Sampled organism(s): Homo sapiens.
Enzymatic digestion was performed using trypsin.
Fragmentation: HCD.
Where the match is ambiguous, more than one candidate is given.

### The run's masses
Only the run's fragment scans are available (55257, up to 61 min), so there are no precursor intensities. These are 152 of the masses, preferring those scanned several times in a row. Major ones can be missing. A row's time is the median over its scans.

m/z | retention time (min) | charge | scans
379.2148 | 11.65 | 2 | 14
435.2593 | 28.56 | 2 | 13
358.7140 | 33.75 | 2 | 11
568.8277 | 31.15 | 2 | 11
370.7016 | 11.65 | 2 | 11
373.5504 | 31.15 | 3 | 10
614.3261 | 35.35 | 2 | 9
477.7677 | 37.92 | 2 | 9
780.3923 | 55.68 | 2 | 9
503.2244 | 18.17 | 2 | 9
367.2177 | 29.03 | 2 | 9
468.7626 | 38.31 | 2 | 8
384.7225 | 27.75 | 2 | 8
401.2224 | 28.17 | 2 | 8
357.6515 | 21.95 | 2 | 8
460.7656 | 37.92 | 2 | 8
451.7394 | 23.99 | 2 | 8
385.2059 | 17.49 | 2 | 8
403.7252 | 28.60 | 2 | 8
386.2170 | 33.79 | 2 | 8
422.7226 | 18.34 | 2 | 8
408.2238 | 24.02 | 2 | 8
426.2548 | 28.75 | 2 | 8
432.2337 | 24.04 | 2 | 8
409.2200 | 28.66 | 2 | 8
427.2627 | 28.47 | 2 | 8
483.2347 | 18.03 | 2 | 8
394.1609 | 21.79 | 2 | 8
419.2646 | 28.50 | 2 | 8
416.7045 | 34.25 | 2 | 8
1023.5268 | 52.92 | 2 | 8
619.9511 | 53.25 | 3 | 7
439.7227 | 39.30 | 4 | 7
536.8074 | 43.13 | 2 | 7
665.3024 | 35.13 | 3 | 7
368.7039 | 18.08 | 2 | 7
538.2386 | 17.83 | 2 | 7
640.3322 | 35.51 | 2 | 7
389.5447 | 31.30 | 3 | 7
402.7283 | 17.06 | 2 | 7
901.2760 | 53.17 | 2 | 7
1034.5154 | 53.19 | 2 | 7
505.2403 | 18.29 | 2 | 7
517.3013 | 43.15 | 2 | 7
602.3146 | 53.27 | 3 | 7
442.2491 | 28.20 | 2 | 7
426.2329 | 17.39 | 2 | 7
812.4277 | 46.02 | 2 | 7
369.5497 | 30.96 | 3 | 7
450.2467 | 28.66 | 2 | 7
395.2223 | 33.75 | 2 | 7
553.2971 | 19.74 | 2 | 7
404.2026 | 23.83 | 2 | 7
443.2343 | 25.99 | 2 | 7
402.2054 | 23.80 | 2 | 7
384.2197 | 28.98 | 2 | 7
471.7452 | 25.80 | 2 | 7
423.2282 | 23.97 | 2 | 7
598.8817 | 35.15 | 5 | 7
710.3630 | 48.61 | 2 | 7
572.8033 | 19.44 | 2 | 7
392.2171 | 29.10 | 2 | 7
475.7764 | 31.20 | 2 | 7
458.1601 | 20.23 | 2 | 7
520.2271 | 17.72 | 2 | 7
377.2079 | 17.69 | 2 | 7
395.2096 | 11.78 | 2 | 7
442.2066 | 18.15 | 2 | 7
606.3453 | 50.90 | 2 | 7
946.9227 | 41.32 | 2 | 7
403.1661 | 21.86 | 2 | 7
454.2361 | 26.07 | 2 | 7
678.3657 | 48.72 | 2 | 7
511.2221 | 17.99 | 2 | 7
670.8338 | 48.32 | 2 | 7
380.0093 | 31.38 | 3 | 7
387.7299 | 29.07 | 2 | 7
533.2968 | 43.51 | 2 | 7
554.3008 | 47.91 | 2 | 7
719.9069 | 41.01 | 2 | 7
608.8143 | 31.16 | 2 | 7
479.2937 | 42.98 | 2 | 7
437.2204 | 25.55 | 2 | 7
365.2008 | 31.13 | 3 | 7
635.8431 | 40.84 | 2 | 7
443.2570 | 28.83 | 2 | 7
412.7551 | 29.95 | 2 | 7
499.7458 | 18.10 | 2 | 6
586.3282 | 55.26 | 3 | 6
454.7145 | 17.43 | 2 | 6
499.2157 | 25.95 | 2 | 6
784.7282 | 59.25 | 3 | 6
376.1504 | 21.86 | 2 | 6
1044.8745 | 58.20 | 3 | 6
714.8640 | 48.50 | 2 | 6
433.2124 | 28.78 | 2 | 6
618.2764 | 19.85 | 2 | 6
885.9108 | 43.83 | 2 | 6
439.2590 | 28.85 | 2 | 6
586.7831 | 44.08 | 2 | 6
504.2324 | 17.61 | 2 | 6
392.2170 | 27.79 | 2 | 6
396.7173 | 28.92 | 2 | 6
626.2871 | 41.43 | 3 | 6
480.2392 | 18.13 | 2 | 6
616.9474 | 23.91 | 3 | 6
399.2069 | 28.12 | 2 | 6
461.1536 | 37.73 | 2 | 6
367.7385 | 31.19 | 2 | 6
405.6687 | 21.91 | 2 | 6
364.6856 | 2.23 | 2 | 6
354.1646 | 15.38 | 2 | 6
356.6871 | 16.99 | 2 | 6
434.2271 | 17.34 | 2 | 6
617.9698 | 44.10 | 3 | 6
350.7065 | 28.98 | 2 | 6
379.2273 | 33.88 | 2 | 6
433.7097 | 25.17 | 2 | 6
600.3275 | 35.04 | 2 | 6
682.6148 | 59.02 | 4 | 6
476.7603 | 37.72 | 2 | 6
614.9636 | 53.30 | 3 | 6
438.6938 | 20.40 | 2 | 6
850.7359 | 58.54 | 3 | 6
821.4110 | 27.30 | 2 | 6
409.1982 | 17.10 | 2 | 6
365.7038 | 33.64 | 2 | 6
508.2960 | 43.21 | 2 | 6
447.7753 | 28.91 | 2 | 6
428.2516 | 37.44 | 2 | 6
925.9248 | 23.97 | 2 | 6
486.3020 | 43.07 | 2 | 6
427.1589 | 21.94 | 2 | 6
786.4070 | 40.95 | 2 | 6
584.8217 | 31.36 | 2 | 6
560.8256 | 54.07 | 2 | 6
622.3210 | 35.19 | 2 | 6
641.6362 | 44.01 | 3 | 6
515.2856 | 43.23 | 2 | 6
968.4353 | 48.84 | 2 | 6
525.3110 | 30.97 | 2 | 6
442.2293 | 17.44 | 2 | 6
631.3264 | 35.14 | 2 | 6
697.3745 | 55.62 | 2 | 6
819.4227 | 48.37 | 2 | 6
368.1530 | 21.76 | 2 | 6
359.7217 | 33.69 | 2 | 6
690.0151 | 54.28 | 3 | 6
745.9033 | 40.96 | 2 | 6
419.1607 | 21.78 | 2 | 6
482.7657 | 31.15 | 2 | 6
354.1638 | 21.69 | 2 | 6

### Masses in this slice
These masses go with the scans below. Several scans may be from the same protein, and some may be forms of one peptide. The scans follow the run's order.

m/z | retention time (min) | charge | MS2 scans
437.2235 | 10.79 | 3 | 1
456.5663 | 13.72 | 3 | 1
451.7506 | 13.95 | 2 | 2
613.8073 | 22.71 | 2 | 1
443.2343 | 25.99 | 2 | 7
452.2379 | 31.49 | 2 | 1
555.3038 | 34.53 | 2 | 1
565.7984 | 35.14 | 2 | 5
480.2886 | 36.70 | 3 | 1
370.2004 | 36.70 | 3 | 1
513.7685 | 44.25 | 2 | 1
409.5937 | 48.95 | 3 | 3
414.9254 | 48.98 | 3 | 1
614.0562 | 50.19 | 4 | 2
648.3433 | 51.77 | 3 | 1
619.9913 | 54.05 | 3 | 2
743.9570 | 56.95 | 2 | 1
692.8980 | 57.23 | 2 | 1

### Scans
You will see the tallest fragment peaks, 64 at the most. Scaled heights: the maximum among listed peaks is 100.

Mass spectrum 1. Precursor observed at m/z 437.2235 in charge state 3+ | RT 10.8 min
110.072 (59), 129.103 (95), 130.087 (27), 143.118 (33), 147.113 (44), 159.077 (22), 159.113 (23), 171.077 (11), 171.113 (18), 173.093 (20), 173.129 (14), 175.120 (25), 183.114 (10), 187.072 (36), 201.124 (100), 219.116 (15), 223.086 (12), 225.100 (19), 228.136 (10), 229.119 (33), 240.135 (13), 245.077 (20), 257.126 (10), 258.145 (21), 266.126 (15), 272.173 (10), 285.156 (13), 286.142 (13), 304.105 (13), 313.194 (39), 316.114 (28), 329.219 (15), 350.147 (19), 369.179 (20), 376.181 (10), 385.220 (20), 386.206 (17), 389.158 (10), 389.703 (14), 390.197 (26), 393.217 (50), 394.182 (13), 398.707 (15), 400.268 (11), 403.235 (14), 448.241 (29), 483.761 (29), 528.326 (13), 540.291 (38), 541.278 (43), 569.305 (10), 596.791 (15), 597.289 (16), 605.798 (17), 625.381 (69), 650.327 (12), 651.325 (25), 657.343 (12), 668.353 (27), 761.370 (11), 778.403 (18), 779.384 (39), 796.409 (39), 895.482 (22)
Peptide: VQ(deam)DAVQQHQQK [almost certain]
Source protein: ATPase family AAA domain-containing protein 3A (ATAD3A, Q9NVI7)
Fragment matches: 147.113 -> y(1); 403.235 -> y(3); 540.291 -> y(4); 668.353 -> y(5); 796.409 -> y(6); 398.707 -> y(6)(2+); 895.482 -> y(7); 448.241 -> y(7)(2+); 483.761 -> y(8)(2+); 541.278 -> y(9)(2+); 605.798 -> y(10)(2+); 229.119 -> b(2); 129.103 -> y(1)-18; 130.087 -> y(1)-17; 258.145 -> y(2)-17; 385.220 -> y(3)-18; 386.206 -> y(3)-17; 651.325 -> y(5)-17; 779.384 -> y(6)-17; 390.197 -> y(6)-17(2+); 596.791 -> y(10)-18(2+); 597.289 -> y(10)-17(2+); 201.124 -> a(2); 143.118 -> internal AV-28; 159.077 -> internal DA-28; 171.113 -> internal AV; 187.072 -> internal DA; 228.136 -> internal VQ; 245.077 -> internal Q(deam)D; 257.126 -> internal QQ; 266.126 -> internal QH; 286.142 -> internal DAV; 316.114 -> internal Q(deam)DA; 394.182 -> internal QQH; 110.072 -> imm. H

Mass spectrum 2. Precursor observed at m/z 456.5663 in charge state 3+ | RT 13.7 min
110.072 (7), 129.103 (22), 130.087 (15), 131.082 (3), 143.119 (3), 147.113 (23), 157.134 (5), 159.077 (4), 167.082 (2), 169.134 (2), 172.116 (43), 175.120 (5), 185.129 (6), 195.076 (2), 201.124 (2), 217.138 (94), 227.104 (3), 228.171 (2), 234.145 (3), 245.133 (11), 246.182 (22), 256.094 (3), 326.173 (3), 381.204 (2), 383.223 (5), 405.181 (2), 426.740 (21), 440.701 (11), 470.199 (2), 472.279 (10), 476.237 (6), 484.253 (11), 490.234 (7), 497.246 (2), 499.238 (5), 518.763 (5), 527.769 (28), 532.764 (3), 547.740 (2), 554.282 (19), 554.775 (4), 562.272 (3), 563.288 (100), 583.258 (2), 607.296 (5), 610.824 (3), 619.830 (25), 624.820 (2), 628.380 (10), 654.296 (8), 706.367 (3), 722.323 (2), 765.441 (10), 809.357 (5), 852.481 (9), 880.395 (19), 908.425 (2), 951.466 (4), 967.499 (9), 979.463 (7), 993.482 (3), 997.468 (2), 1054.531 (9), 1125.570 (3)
Peptide: no peptide assigned

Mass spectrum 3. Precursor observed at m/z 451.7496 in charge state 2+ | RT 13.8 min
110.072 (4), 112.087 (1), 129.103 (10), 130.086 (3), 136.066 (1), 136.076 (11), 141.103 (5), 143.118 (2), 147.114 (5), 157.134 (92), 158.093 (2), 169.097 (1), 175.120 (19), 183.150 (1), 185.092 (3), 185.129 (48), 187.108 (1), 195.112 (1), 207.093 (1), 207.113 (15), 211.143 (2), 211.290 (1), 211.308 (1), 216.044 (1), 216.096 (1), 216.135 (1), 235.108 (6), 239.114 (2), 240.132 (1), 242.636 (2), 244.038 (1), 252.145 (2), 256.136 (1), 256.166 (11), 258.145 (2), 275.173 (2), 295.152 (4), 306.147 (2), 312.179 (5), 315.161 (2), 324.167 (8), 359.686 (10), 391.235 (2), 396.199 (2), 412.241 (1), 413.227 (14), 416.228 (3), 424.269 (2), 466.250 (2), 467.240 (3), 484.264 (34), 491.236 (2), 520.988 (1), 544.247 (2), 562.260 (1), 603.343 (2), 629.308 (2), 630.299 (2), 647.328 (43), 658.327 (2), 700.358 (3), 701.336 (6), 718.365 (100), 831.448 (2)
Peptide: AIAYATHR [almost certain]
Source protein: Proteasome subunit beta type-8 (PSMB8, P28062)
Fragment matches: 175.120 -> y(1); 312.179 -> y(2); 413.227 -> y(3); 484.264 -> y(4); 242.636 -> y(4)(2+); 647.328 -> y(5); 324.167 -> y(5)(2+); 718.365 -> y(6); 359.686 -> y(6)(2+); 831.448 -> y(7); 416.228 -> y(7)(2+); 185.129 -> b(2); 256.166 -> b(3); 158.093 -> y(1)-17; 295.152 -> y(2)-17; 396.199 -> y(3)-17; 466.250 -> y(4)-18; 467.240 -> y(4)-17; 630.299 -> y(5)-17; 315.161 -> y(5)-18(2+); 700.358 -> y(6)-18; 701.336 -> y(6)-17; 157.134 -> a(2); 207.113 -> internal AY-28; 235.108 -> internal AY; 239.114 -> internal TH; 306.147 -> internal AYA; 110.072 -> imm. H; 112.087 -> imm. R-17; 136.076 -> imm. Y

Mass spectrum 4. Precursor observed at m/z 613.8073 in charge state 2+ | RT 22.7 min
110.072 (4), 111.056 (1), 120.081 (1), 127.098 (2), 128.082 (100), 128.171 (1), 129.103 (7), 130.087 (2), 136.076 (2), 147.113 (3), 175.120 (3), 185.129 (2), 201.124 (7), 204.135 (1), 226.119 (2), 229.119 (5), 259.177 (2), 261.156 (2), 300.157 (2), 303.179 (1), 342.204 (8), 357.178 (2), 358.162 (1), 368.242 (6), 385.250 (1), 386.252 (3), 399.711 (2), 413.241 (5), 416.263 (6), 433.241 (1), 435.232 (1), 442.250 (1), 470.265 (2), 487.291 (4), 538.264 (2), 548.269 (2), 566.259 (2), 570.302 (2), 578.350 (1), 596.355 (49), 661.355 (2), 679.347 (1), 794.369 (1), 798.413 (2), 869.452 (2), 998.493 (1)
Peptide: unidentified

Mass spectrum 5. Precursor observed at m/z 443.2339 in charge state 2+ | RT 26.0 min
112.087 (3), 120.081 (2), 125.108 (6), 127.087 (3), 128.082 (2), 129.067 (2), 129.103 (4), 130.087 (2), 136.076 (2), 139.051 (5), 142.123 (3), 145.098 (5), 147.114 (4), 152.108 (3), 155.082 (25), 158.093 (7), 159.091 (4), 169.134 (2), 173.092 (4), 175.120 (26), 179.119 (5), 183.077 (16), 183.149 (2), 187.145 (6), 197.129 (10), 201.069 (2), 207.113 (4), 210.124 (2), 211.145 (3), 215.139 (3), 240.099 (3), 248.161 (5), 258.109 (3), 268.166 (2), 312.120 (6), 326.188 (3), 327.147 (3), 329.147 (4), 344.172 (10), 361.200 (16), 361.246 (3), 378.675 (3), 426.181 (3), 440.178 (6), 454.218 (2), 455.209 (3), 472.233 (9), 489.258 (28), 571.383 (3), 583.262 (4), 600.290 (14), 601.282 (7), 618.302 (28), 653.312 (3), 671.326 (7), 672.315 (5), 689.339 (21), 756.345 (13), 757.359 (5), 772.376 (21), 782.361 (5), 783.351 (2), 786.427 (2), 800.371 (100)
Peptide: LT(-h2o)AEQWR [highly likely]
Fragment matches: 175.120 -> y(1); 361.200 -> y(2); 489.258 -> y(3); 618.302 -> y(4); 689.339 -> y(5); 772.376 -> y(6); 197.129 -> b(2); 268.166 -> b(3); 158.093 -> y(1)-17; 344.172 -> y(2)-17; 472.233 -> y(3)-17; 600.290 -> y(4)-18; 671.326 -> y(5)-18; 672.315 -> y(5)-17; 179.119 -> b(2)-18; 169.134 -> a(2); 127.087 -> internal T(-h2o)A-28; 155.082 -> internal T(-h2o)A; 240.099 -> internal EQ-18; 258.109 -> internal EQ; 329.147 -> internal AEQ; 112.087 -> imm. R-17; 159.091 -> imm. W

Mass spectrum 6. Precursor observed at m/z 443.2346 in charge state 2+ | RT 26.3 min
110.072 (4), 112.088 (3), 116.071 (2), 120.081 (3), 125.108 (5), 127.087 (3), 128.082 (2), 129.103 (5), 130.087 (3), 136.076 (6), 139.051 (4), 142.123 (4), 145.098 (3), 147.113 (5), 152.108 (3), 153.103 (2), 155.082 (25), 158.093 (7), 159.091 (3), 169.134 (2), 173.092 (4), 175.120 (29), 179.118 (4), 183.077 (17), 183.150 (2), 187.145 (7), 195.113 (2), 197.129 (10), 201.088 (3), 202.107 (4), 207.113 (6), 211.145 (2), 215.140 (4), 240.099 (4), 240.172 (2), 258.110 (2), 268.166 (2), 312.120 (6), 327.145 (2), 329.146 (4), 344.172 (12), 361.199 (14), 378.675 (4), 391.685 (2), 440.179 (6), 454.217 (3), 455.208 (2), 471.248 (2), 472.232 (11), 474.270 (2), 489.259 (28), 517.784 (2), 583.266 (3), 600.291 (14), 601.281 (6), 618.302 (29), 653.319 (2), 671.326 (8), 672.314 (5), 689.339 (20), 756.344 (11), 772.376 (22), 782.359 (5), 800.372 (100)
The same precursor as scan 5 and at about the same time. Recurring here: that scan's b(2), b(3), y(1), y(2), y(3), y(4), y(5) and y(6).
Peptide: LT(-h2o)AEQWR [highly likely]
Fragment matches: 175.120 -> y(1); 361.199 -> y(2); 489.259 -> y(3); 618.302 -> y(4); 689.339 -> y(5); 772.376 -> y(6); 197.129 -> b(2); 268.166 -> b(3); 158.093 -> y(1)-17; 344.172 -> y(2)-17; 471.248 -> y(3)-18; 472.232 -> y(3)-17; 600.291 -> y(4)-18; 601.281 -> y(4)-17; 671.326 -> y(5)-18; 672.314 -> y(5)-17; 179.118 -> b(2)-18; 169.134 -> a(2); 240.172 -> a(3); 127.087 -> internal T(-h2o)A-28; 155.082 -> internal T(-h2o)A; 173.092 -> internal AE-28; 183.077 -> internal AE-18; 201.088 -> internal AE; 240.099 -> internal EQ-18; 258.110 -> internal EQ; 329.146 -> internal AEQ; 112.088 -> imm. R-17; 159.091 -> imm. W

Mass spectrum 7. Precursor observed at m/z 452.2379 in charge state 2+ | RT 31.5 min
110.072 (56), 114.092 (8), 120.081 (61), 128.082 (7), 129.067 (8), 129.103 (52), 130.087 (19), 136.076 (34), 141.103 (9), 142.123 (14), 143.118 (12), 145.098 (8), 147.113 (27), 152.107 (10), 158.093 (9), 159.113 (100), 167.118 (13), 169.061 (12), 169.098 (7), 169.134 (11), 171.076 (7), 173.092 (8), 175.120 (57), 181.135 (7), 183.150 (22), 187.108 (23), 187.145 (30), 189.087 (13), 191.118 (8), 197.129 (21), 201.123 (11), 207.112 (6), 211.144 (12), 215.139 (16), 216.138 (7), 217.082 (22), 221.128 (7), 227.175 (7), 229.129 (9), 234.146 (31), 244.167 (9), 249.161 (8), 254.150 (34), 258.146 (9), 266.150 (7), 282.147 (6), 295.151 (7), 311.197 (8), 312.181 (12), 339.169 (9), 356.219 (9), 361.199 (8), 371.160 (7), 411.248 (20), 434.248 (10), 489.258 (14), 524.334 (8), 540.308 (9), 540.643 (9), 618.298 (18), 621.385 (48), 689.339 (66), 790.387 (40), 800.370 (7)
Compared with scan 6, the neutral mass is about 18.01 Da heavier. Shared peaks include that scan's y(1), y(2), y(3), y(4) and y(5). Moved by the same mass: scan 6's b(2) to 215.139, y(6) to 790.387.
Peptide: LTAEQWR [almost certain]
Fragment matches: 175.120 -> y(1); 361.199 -> y(2); 489.258 -> y(3); 618.298 -> y(4); 689.339 -> y(5); 790.387 -> y(6); 215.139 -> b(2); 158.093 -> y(1)-17; 197.129 -> b(2)-18; 187.145 -> a(2)

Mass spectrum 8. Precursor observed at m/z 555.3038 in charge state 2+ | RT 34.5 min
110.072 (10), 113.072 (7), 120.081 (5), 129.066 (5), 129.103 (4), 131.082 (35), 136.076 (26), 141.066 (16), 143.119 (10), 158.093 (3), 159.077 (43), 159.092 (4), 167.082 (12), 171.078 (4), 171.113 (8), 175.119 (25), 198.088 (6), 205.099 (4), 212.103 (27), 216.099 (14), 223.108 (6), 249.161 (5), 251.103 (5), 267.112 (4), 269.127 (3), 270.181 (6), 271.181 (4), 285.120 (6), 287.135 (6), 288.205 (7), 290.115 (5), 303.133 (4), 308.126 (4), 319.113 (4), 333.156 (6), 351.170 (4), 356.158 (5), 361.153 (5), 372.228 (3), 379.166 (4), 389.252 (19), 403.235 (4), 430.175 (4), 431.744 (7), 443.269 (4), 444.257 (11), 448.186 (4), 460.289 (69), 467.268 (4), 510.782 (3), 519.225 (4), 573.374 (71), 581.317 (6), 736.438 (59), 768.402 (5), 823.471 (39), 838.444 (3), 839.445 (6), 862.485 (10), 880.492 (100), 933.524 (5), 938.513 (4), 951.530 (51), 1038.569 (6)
Peptide: unassigned

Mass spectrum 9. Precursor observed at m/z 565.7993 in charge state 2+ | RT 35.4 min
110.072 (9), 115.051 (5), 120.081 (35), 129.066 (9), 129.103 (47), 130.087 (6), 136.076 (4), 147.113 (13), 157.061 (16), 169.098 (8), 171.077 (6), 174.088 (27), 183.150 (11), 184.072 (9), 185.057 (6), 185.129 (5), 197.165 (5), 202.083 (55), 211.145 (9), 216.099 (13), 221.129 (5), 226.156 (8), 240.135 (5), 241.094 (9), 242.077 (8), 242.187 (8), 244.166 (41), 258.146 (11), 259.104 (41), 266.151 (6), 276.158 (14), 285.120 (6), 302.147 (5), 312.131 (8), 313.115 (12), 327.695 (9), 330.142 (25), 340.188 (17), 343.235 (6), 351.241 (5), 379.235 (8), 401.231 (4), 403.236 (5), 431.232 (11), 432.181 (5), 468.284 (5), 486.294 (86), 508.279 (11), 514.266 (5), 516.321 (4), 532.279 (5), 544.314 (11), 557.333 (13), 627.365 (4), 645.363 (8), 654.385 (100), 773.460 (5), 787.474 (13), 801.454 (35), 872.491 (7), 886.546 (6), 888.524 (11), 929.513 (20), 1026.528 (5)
Peptide: NSGAFPAPIEK [almost certain]
Fragment matches: 147.113 -> y(1); 276.158 -> y(2); 486.294 -> y(4); 557.333 -> y(5); 654.385 -> y(6); 327.695 -> y(6)(2+); 801.454 -> y(7); 401.231 -> y(7)(2+); 872.491 -> y(8); 929.513 -> y(9); 202.083 -> b(2); 259.104 -> b(3); 330.142 -> b(4); 129.103 -> y(1)-18; 130.087 -> y(1)-17; 258.146 -> y(2)-18; 468.284 -> y(4)-18; 184.072 -> b(2)-18; 185.057 -> b(2)-17; 241.094 -> b(3)-18; 242.077 -> b(3)-17; 312.131 -> b(4)-18; 313.115 -> b(4)-17; 174.088 -> a(2); 302.147 -> a(4); 129.066 -> internal GA; 169.098 -> internal PA; 183.150 -> internal PI-28; 211.145 -> internal PI; 216.099 -> internal SGA; 266.151 -> internal PAP; 340.188 -> internal PIE; 379.235 -> internal PAPI; 508.279 -> internal PAPIE; 120.081 -> imm. F

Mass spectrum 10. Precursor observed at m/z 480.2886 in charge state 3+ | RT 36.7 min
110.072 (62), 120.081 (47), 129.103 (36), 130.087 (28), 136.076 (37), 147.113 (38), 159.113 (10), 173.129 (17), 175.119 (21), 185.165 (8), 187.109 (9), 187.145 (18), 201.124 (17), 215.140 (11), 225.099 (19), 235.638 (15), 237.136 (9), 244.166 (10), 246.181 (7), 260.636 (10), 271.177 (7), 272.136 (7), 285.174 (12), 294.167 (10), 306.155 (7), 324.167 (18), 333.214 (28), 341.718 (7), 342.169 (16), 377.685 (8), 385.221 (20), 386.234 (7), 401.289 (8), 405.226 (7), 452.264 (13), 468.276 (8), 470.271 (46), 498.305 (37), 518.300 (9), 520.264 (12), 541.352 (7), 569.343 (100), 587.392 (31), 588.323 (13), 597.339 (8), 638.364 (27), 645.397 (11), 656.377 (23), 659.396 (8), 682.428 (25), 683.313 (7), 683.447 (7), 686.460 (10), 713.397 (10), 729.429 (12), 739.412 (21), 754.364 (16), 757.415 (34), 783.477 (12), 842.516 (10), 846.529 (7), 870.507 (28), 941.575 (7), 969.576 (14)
Peptide: DRLLASTLVHSVK [almost certain]
Source protein: Bcl-2-associated transcription factor 1 (BCLAF1, Q9NYF8)
Fragment matches: 147.113 -> y(1); 246.181 -> y(2); 333.214 -> y(3); 470.271 -> y(4); 235.638 -> y(4)(2+); 682.428 -> y(6); 341.718 -> y(6)(2+); 783.477 -> y(7); 272.136 -> b(2); 385.221 -> b(3); 498.305 -> b(4); 569.343 -> b(5); 285.174 -> b(5)(2+); 656.377 -> b(6); 757.415 -> b(7); 870.507 -> b(8); 969.576 -> b(9); 597.339 -> b(11)(2+); 129.103 -> y(1)-18; 130.087 -> y(1)-17; 452.264 -> y(4)-18; 638.364 -> b(6)-18; 739.412 -> b(7)-18; 729.429 -> a(7); 842.516 -> a(8); 941.575 -> a(9); 159.113 -> internal SV-28; 187.109 -> internal SV; 187.145 -> internal TL-28; 215.140 -> internal TL; 225.099 -> internal HS; 237.136 -> internal VH; 306.155 -> internal VHS-18; 324.167 -> internal VHS; 110.072 -> imm. H
Probable co-eluting peptide: RHPEYAVSVLLR/3 at m/z 480.61, with 175.119 -> y(1); 294.167 -> b(2); 401.289 -> y(3); 520.264 -> b(4); 587.392 -> y(5); 686.460 -> y(6); 754.364 -> b(6)

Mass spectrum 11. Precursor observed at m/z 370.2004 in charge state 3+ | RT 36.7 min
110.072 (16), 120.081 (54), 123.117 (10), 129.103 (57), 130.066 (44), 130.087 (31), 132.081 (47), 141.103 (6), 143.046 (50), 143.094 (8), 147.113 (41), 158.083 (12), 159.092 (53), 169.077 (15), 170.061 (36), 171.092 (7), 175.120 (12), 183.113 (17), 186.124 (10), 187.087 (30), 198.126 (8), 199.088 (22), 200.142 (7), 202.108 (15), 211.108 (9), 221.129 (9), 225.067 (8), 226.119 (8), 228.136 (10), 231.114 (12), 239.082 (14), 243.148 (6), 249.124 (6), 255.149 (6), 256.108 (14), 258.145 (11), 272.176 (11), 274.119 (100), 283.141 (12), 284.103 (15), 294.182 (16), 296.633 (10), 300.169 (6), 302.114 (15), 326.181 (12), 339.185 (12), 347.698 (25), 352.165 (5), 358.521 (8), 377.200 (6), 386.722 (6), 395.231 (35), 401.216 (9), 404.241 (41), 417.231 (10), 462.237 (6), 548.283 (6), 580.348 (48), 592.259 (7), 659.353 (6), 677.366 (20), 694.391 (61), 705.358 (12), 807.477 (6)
Peptide: DWLNGKTFK [almost certain]
Fragment matches: 147.113 -> y(1); 294.182 -> y(2); 395.231 -> y(3); 580.348 -> y(5); 694.391 -> y(6); 347.698 -> y(6)(2+); 807.477 -> y(7); 404.241 -> y(7)(2+); 302.114 -> b(2); 129.103 -> y(1)-18; 130.087 -> y(1)-17; 677.366 -> y(6)-17; 339.185 -> y(6)-17(2+); 284.103 -> b(2)-18; 274.119 -> a(2); 186.124 -> internal GK; 200.142 -> internal LN-28; 221.129 -> internal TF-28; 228.136 -> internal LN; 231.114 -> internal TF-18; 249.124 -> internal TF; 300.169 -> internal NGK; 401.216 -> internal NGKT; 120.081 -> imm. F; 159.092 -> imm. W

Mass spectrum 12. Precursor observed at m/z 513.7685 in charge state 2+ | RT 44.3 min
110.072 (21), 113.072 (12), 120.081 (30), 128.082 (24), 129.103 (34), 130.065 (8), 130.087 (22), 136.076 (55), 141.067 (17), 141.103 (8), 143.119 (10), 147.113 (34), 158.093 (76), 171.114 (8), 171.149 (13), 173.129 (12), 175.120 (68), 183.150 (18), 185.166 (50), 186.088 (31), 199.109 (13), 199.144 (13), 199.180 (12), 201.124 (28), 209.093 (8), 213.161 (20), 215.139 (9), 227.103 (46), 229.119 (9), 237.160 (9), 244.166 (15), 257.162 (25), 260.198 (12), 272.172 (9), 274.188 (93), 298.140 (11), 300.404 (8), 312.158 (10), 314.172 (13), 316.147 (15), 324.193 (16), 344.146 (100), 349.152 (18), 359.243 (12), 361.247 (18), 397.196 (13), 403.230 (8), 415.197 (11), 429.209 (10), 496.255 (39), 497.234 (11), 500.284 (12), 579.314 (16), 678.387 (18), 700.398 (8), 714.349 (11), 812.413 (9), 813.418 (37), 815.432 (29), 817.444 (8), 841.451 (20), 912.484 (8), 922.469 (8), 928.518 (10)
Peptide: NAYVW(diox)TLK [highly likely]
Source protein: Actin-related protein 2/3 complex subunit 1B (ARPC1B, O15143)
Fragment matches: 147.113 -> y(1); 260.198 -> y(2); 361.247 -> y(3); 579.314 -> y(4); 678.387 -> y(5); 841.451 -> y(6); 912.484 -> y(7); 186.088 -> b(2); 349.152 -> b(3); 129.103 -> y(1)-18; 130.087 -> y(1)-17; 158.093 -> a(2); 136.076 -> imm. Y

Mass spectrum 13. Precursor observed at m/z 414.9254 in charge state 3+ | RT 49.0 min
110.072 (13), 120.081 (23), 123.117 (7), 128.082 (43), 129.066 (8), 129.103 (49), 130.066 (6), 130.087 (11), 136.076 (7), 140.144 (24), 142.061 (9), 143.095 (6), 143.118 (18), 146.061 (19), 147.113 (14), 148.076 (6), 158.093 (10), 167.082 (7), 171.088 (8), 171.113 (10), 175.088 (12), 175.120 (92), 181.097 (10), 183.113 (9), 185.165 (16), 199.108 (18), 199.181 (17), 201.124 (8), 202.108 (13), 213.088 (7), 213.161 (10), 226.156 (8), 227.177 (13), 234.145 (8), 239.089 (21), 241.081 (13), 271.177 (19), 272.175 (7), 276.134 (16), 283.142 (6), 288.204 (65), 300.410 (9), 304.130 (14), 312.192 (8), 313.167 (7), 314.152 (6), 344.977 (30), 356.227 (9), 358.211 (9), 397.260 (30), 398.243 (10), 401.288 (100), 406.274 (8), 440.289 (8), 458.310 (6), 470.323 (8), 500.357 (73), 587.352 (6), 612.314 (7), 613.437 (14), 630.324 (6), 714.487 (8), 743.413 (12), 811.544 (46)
Peptide: TW(ox)KPTLVILR [more likely than not]
Source protein: Actin-related protein 2/3 complex subunit 1B (ARPC1B, O15143), if the peptide is right
Fragment matches: 175.120 -> y(1); 288.204 -> y(2); 401.288 -> y(3); 500.357 -> y(4); 613.437 -> y(5); 714.487 -> y(6); 811.544 -> y(7); 406.274 -> y(7)(2+); 470.323 -> y(8)(2+); 304.130 -> b(2); 630.324 -> b(5); 743.413 -> b(6); 158.093 -> y(1)-17; 271.177 -> y(2)-17; 612.314 -> b(5)-18; 276.134 -> a(2); 171.113 -> internal PT-28; 181.097 -> internal PT-18; 185.165 -> internal LV-28; 199.108 -> internal PT; 199.181 -> internal IL-28; 213.161 -> internal LV; 226.156 -> internal KP; 227.177 -> internal IL; 312.192 -> internal PTL; 440.289 -> internal KPTL

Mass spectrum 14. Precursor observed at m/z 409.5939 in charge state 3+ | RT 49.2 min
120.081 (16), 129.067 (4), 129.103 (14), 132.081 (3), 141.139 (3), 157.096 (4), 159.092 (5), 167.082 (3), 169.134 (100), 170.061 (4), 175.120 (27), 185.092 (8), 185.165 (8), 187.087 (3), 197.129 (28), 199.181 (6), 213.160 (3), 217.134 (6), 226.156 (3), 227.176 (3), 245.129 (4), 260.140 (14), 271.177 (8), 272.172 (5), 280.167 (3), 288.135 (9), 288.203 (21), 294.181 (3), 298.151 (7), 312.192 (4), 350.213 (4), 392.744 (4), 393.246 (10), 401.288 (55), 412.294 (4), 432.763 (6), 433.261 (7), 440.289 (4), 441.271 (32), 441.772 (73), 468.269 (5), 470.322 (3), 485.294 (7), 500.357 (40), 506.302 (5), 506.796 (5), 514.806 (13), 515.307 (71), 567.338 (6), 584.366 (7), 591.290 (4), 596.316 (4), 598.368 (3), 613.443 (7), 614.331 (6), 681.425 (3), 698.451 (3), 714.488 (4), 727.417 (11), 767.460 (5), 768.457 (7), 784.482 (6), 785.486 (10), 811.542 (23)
Peptide: TWKPTLVILR [almost certain]
Source protein: Actin-related protein 2/3 complex subunit 1B (ARPC1B, O15143)
Fragment matches: 175.120 -> y(1); 288.203 -> y(2); 401.288 -> y(3); 500.357 -> y(4); 613.443 -> y(5); 714.488 -> y(6); 811.542 -> y(7); 470.322 -> y(8)(2+); 288.135 -> b(2); 614.331 -> b(5); 727.417 -> b(6); 271.177 -> y(2)-17; 596.316 -> b(5)-18; 260.140 -> a(2); 294.181 -> internal PTL-18; 312.192 -> internal PTL; 440.289 -> internal KPTL; 159.092 -> imm. W

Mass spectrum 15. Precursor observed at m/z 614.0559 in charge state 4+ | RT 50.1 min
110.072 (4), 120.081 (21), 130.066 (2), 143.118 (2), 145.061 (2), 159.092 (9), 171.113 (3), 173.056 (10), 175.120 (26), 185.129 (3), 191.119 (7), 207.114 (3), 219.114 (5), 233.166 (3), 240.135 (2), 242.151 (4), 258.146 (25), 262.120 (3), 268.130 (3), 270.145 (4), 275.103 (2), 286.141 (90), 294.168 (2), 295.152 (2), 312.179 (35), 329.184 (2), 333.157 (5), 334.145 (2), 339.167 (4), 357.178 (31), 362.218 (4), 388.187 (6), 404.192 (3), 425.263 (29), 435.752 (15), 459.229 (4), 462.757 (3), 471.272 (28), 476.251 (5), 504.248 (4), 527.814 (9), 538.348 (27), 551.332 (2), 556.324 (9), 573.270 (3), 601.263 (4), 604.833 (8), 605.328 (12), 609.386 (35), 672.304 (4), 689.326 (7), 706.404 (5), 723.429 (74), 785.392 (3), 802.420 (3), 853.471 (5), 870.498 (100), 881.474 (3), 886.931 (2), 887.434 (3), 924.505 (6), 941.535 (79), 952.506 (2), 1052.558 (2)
Peptide: no confident match

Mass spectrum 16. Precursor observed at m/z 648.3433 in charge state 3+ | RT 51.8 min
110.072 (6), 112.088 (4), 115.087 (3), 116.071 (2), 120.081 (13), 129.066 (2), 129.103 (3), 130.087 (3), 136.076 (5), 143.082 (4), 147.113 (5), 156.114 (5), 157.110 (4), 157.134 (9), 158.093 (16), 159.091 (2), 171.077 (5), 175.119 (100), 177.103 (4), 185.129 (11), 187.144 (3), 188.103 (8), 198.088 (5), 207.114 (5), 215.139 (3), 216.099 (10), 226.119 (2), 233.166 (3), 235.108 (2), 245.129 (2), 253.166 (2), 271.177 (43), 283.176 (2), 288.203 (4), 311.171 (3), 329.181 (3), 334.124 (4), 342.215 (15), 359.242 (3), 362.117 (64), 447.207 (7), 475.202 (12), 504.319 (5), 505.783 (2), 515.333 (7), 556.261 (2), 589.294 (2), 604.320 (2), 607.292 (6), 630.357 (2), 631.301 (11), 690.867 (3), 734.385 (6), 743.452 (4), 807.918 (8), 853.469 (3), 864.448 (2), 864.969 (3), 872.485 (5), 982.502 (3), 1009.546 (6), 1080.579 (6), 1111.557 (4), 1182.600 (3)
Peptide: QSLEYLEQVRQH(cam)LSR [less likely]
Source protein: GTP-binding protein 4 (GTPBP4, Q9BZE4), if the peptide is right
Fragment matches: 175.119 -> y(1); 853.469 -> y(6); 807.918 -> y(12)(2+); 864.448 -> y(13)(2+); 216.099 -> b(2); 329.181 -> b(3); 734.385 -> b(6); 157.110 -> y(1)-18; 158.093 -> y(1)-17; 245.129 -> y(2)-17; 198.088 -> b(2)-18; 311.171 -> b(3)-18; 188.103 -> a(2); 110.072 -> imm. H; 112.088 -> imm. R-17; 136.076 -> imm. Y

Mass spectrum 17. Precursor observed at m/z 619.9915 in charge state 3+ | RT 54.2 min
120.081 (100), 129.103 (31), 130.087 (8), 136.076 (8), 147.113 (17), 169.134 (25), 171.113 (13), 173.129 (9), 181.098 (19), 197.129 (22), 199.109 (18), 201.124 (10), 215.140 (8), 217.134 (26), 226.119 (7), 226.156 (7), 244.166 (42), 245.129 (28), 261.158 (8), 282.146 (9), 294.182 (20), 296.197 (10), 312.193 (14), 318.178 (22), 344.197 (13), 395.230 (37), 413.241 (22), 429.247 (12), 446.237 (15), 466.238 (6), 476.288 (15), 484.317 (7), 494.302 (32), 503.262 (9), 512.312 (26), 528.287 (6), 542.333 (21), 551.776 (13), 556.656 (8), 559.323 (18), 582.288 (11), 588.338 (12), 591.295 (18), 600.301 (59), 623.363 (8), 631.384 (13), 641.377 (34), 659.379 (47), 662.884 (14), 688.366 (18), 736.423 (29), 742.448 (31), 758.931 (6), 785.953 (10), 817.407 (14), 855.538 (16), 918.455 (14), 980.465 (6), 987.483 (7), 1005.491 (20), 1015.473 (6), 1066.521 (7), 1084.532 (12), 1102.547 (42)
Peptide: PTLTVFPPSTEELQGNK [almost certain]
Fragment matches: 147.113 -> y(1); 261.158 -> y(2); 318.178 -> y(3); 446.237 -> y(4); 559.323 -> y(5); 688.366 -> y(6); 817.407 -> y(7); 918.455 -> y(8); 1005.491 -> y(9); 1102.547 -> y(10); 551.776 -> y(10)(2+); 600.301 -> y(11)(2+); 199.109 -> b(2); 312.193 -> b(3); 413.241 -> b(4); 512.312 -> b(5); 659.379 -> b(6); 129.103 -> y(1)-18; 130.087 -> y(1)-17; 987.483 -> y(9)-18; 1084.532 -> y(10)-18; 591.295 -> y(11)-18(2+); 181.098 -> b(2)-18; 294.182 -> b(3)-18; 395.230 -> b(4)-18; 494.302 -> b(5)-18; 171.113 -> a(2); 484.317 -> a(5); 631.384 -> a(6); 173.129 -> internal TV-28; 197.129 -> internal TL-18; 201.124 -> internal TV; 215.140 -> internal TL; 217.134 -> internal FP-28; 245.129 -> internal FP; 282.146 -> internal PPS; 344.197 -> internal VFP; 120.081 -> imm. F

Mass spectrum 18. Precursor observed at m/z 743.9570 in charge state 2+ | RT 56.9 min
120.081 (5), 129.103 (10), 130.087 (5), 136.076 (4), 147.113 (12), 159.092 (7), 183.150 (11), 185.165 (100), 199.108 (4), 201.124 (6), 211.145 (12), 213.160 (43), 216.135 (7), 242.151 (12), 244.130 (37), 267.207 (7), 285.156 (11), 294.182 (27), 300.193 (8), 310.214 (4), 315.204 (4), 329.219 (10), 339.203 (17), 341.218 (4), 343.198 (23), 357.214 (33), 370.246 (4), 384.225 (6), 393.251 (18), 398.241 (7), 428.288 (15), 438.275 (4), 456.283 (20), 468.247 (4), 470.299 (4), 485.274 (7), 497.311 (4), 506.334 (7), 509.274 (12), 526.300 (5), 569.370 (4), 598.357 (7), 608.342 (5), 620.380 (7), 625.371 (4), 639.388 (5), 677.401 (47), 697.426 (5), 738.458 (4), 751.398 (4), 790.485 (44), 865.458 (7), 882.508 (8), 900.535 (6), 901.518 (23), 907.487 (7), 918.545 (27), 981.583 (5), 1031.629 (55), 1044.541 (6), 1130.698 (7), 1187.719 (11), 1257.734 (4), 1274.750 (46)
Peptide: VISGVLQLGNIVFK [almost certain]
Source protein: Myosin-9 (MYH9, P35579)
Fragment matches: 147.113 -> y(1); 294.182 -> y(2); 393.251 -> y(3); 506.334 -> y(4); 620.380 -> y(5); 677.401 -> y(6); 790.485 -> y(7); 918.545 -> y(8); 1031.629 -> y(9); 1130.698 -> y(10); 1187.719 -> y(11); 1274.750 -> y(12); 213.160 -> b(2); 300.193 -> b(3); 357.214 -> b(4); 456.283 -> b(5); 569.370 -> b(6); 697.426 -> b(7); 981.583 -> b(10); 129.103 -> y(1)-18; 130.087 -> y(1)-17; 901.518 -> y(8)-17; 1257.734 -> y(12)-17; 339.203 -> b(4)-18; 438.275 -> b(5)-18; 185.165 -> a(2); 329.219 -> a(4); 428.288 -> a(5); 201.124 -> internal IS; 242.151 -> internal LQ; 244.130 -> internal SGV; 285.156 -> internal LGN; 341.218 -> internal VLQ; 384.225 -> internal GNIV; 398.241 -> internal GVLQ; 120.081 -> imm. F

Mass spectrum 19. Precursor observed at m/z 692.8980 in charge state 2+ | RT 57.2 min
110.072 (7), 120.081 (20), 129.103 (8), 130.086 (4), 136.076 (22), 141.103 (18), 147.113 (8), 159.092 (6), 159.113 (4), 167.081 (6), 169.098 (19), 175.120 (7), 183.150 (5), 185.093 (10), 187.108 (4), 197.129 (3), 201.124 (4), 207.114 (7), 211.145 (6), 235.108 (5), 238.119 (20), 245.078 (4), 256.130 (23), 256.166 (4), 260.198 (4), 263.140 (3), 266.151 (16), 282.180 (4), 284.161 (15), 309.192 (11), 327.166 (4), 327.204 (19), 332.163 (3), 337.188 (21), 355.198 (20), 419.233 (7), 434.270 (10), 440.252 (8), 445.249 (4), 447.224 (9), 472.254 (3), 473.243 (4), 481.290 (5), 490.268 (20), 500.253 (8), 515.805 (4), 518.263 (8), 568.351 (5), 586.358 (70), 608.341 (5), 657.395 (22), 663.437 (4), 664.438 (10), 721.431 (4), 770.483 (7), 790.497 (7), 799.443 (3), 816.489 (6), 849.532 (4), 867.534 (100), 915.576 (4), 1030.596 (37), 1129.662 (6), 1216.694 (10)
Peptide: APSVYPLAPGTALK [almost certain]
Fragment matches: 147.113 -> y(1); 260.198 -> y(2); 586.358 -> y(6); 657.395 -> y(7); 770.483 -> y(8); 867.534 -> y(9); 434.270 -> y(9)(2+); 1030.596 -> y(10); 515.805 -> y(10)(2+); 1129.662 -> y(11); 1216.694 -> y(12); 169.098 -> b(2); 256.130 -> b(3); 355.198 -> b(4); 518.263 -> b(5); 799.443 -> b(8); 129.103 -> y(1)-18; 130.086 -> y(1)-17; 568.351 -> y(6)-18; 238.119 -> b(3)-18; 337.188 -> b(4)-18; 500.253 -> b(5)-18; 141.103 -> a(2); 327.204 -> a(4); 490.268 -> a(5); 159.113 -> internal SV-28; 167.081 -> internal PS-18; 183.150 -> internal PL-28; 185.093 -> internal PS; 187.108 -> internal SV; 211.145 -> internal PL; 263.140 -> internal VY; 266.151 -> internal PSV-18; 282.180 -> internal PLA; 284.161 -> internal PSV; 327.166 -> internal APGT; 440.252 -> internal PGTAL; 445.249 -> internal YPLA; 447.224 -> internal PSVY; 136.076 -> imm. Y

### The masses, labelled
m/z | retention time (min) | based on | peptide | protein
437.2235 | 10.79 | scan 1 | VQ(deam)DAVQQHQQK | ATAD3A
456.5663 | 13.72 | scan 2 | unknown | -
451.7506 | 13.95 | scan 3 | AIAYATHR | PSMB8
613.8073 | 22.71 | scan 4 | unknown | -
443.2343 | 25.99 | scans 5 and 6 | LT(-h2o)AEQWR | -
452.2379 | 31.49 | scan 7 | LTAEQWR | -
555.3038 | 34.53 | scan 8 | unknown | -
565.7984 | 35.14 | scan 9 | NSGAFPAPIEK | -
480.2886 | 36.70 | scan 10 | DRLLASTLVHSVK | BCLAF1
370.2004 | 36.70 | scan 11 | DWLNGKTFK | -
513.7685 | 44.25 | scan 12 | NAYVW(diox)TLK | ARPC1B
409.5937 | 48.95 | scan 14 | TWKPTLVILR | ARPC1B
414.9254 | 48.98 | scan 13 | TW(ox)KPTLVILR (uncertain) | ARPC1B, if the peptide is right
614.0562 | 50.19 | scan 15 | unknown | -
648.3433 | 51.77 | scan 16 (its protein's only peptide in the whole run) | QSLEYLEQVRQH(cam)LSR (only a guess) | GTPBP4, if the peptide is right (rests on one peptide)
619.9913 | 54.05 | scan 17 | PTLTVFPPSTEELQGNK | -
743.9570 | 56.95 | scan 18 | VISGVLQLGNIVFK | MYH9
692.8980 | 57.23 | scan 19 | APSVYPLAPGTALK | -

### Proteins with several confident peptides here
- Scans 12 and 14: 2 peptides of Actin-related protein 2/3 complex subunit 1B (ARPC1B, O15143). These scans cover residues 75-82 and 85-94 of its 372 residues. Scan 13 may belong here too.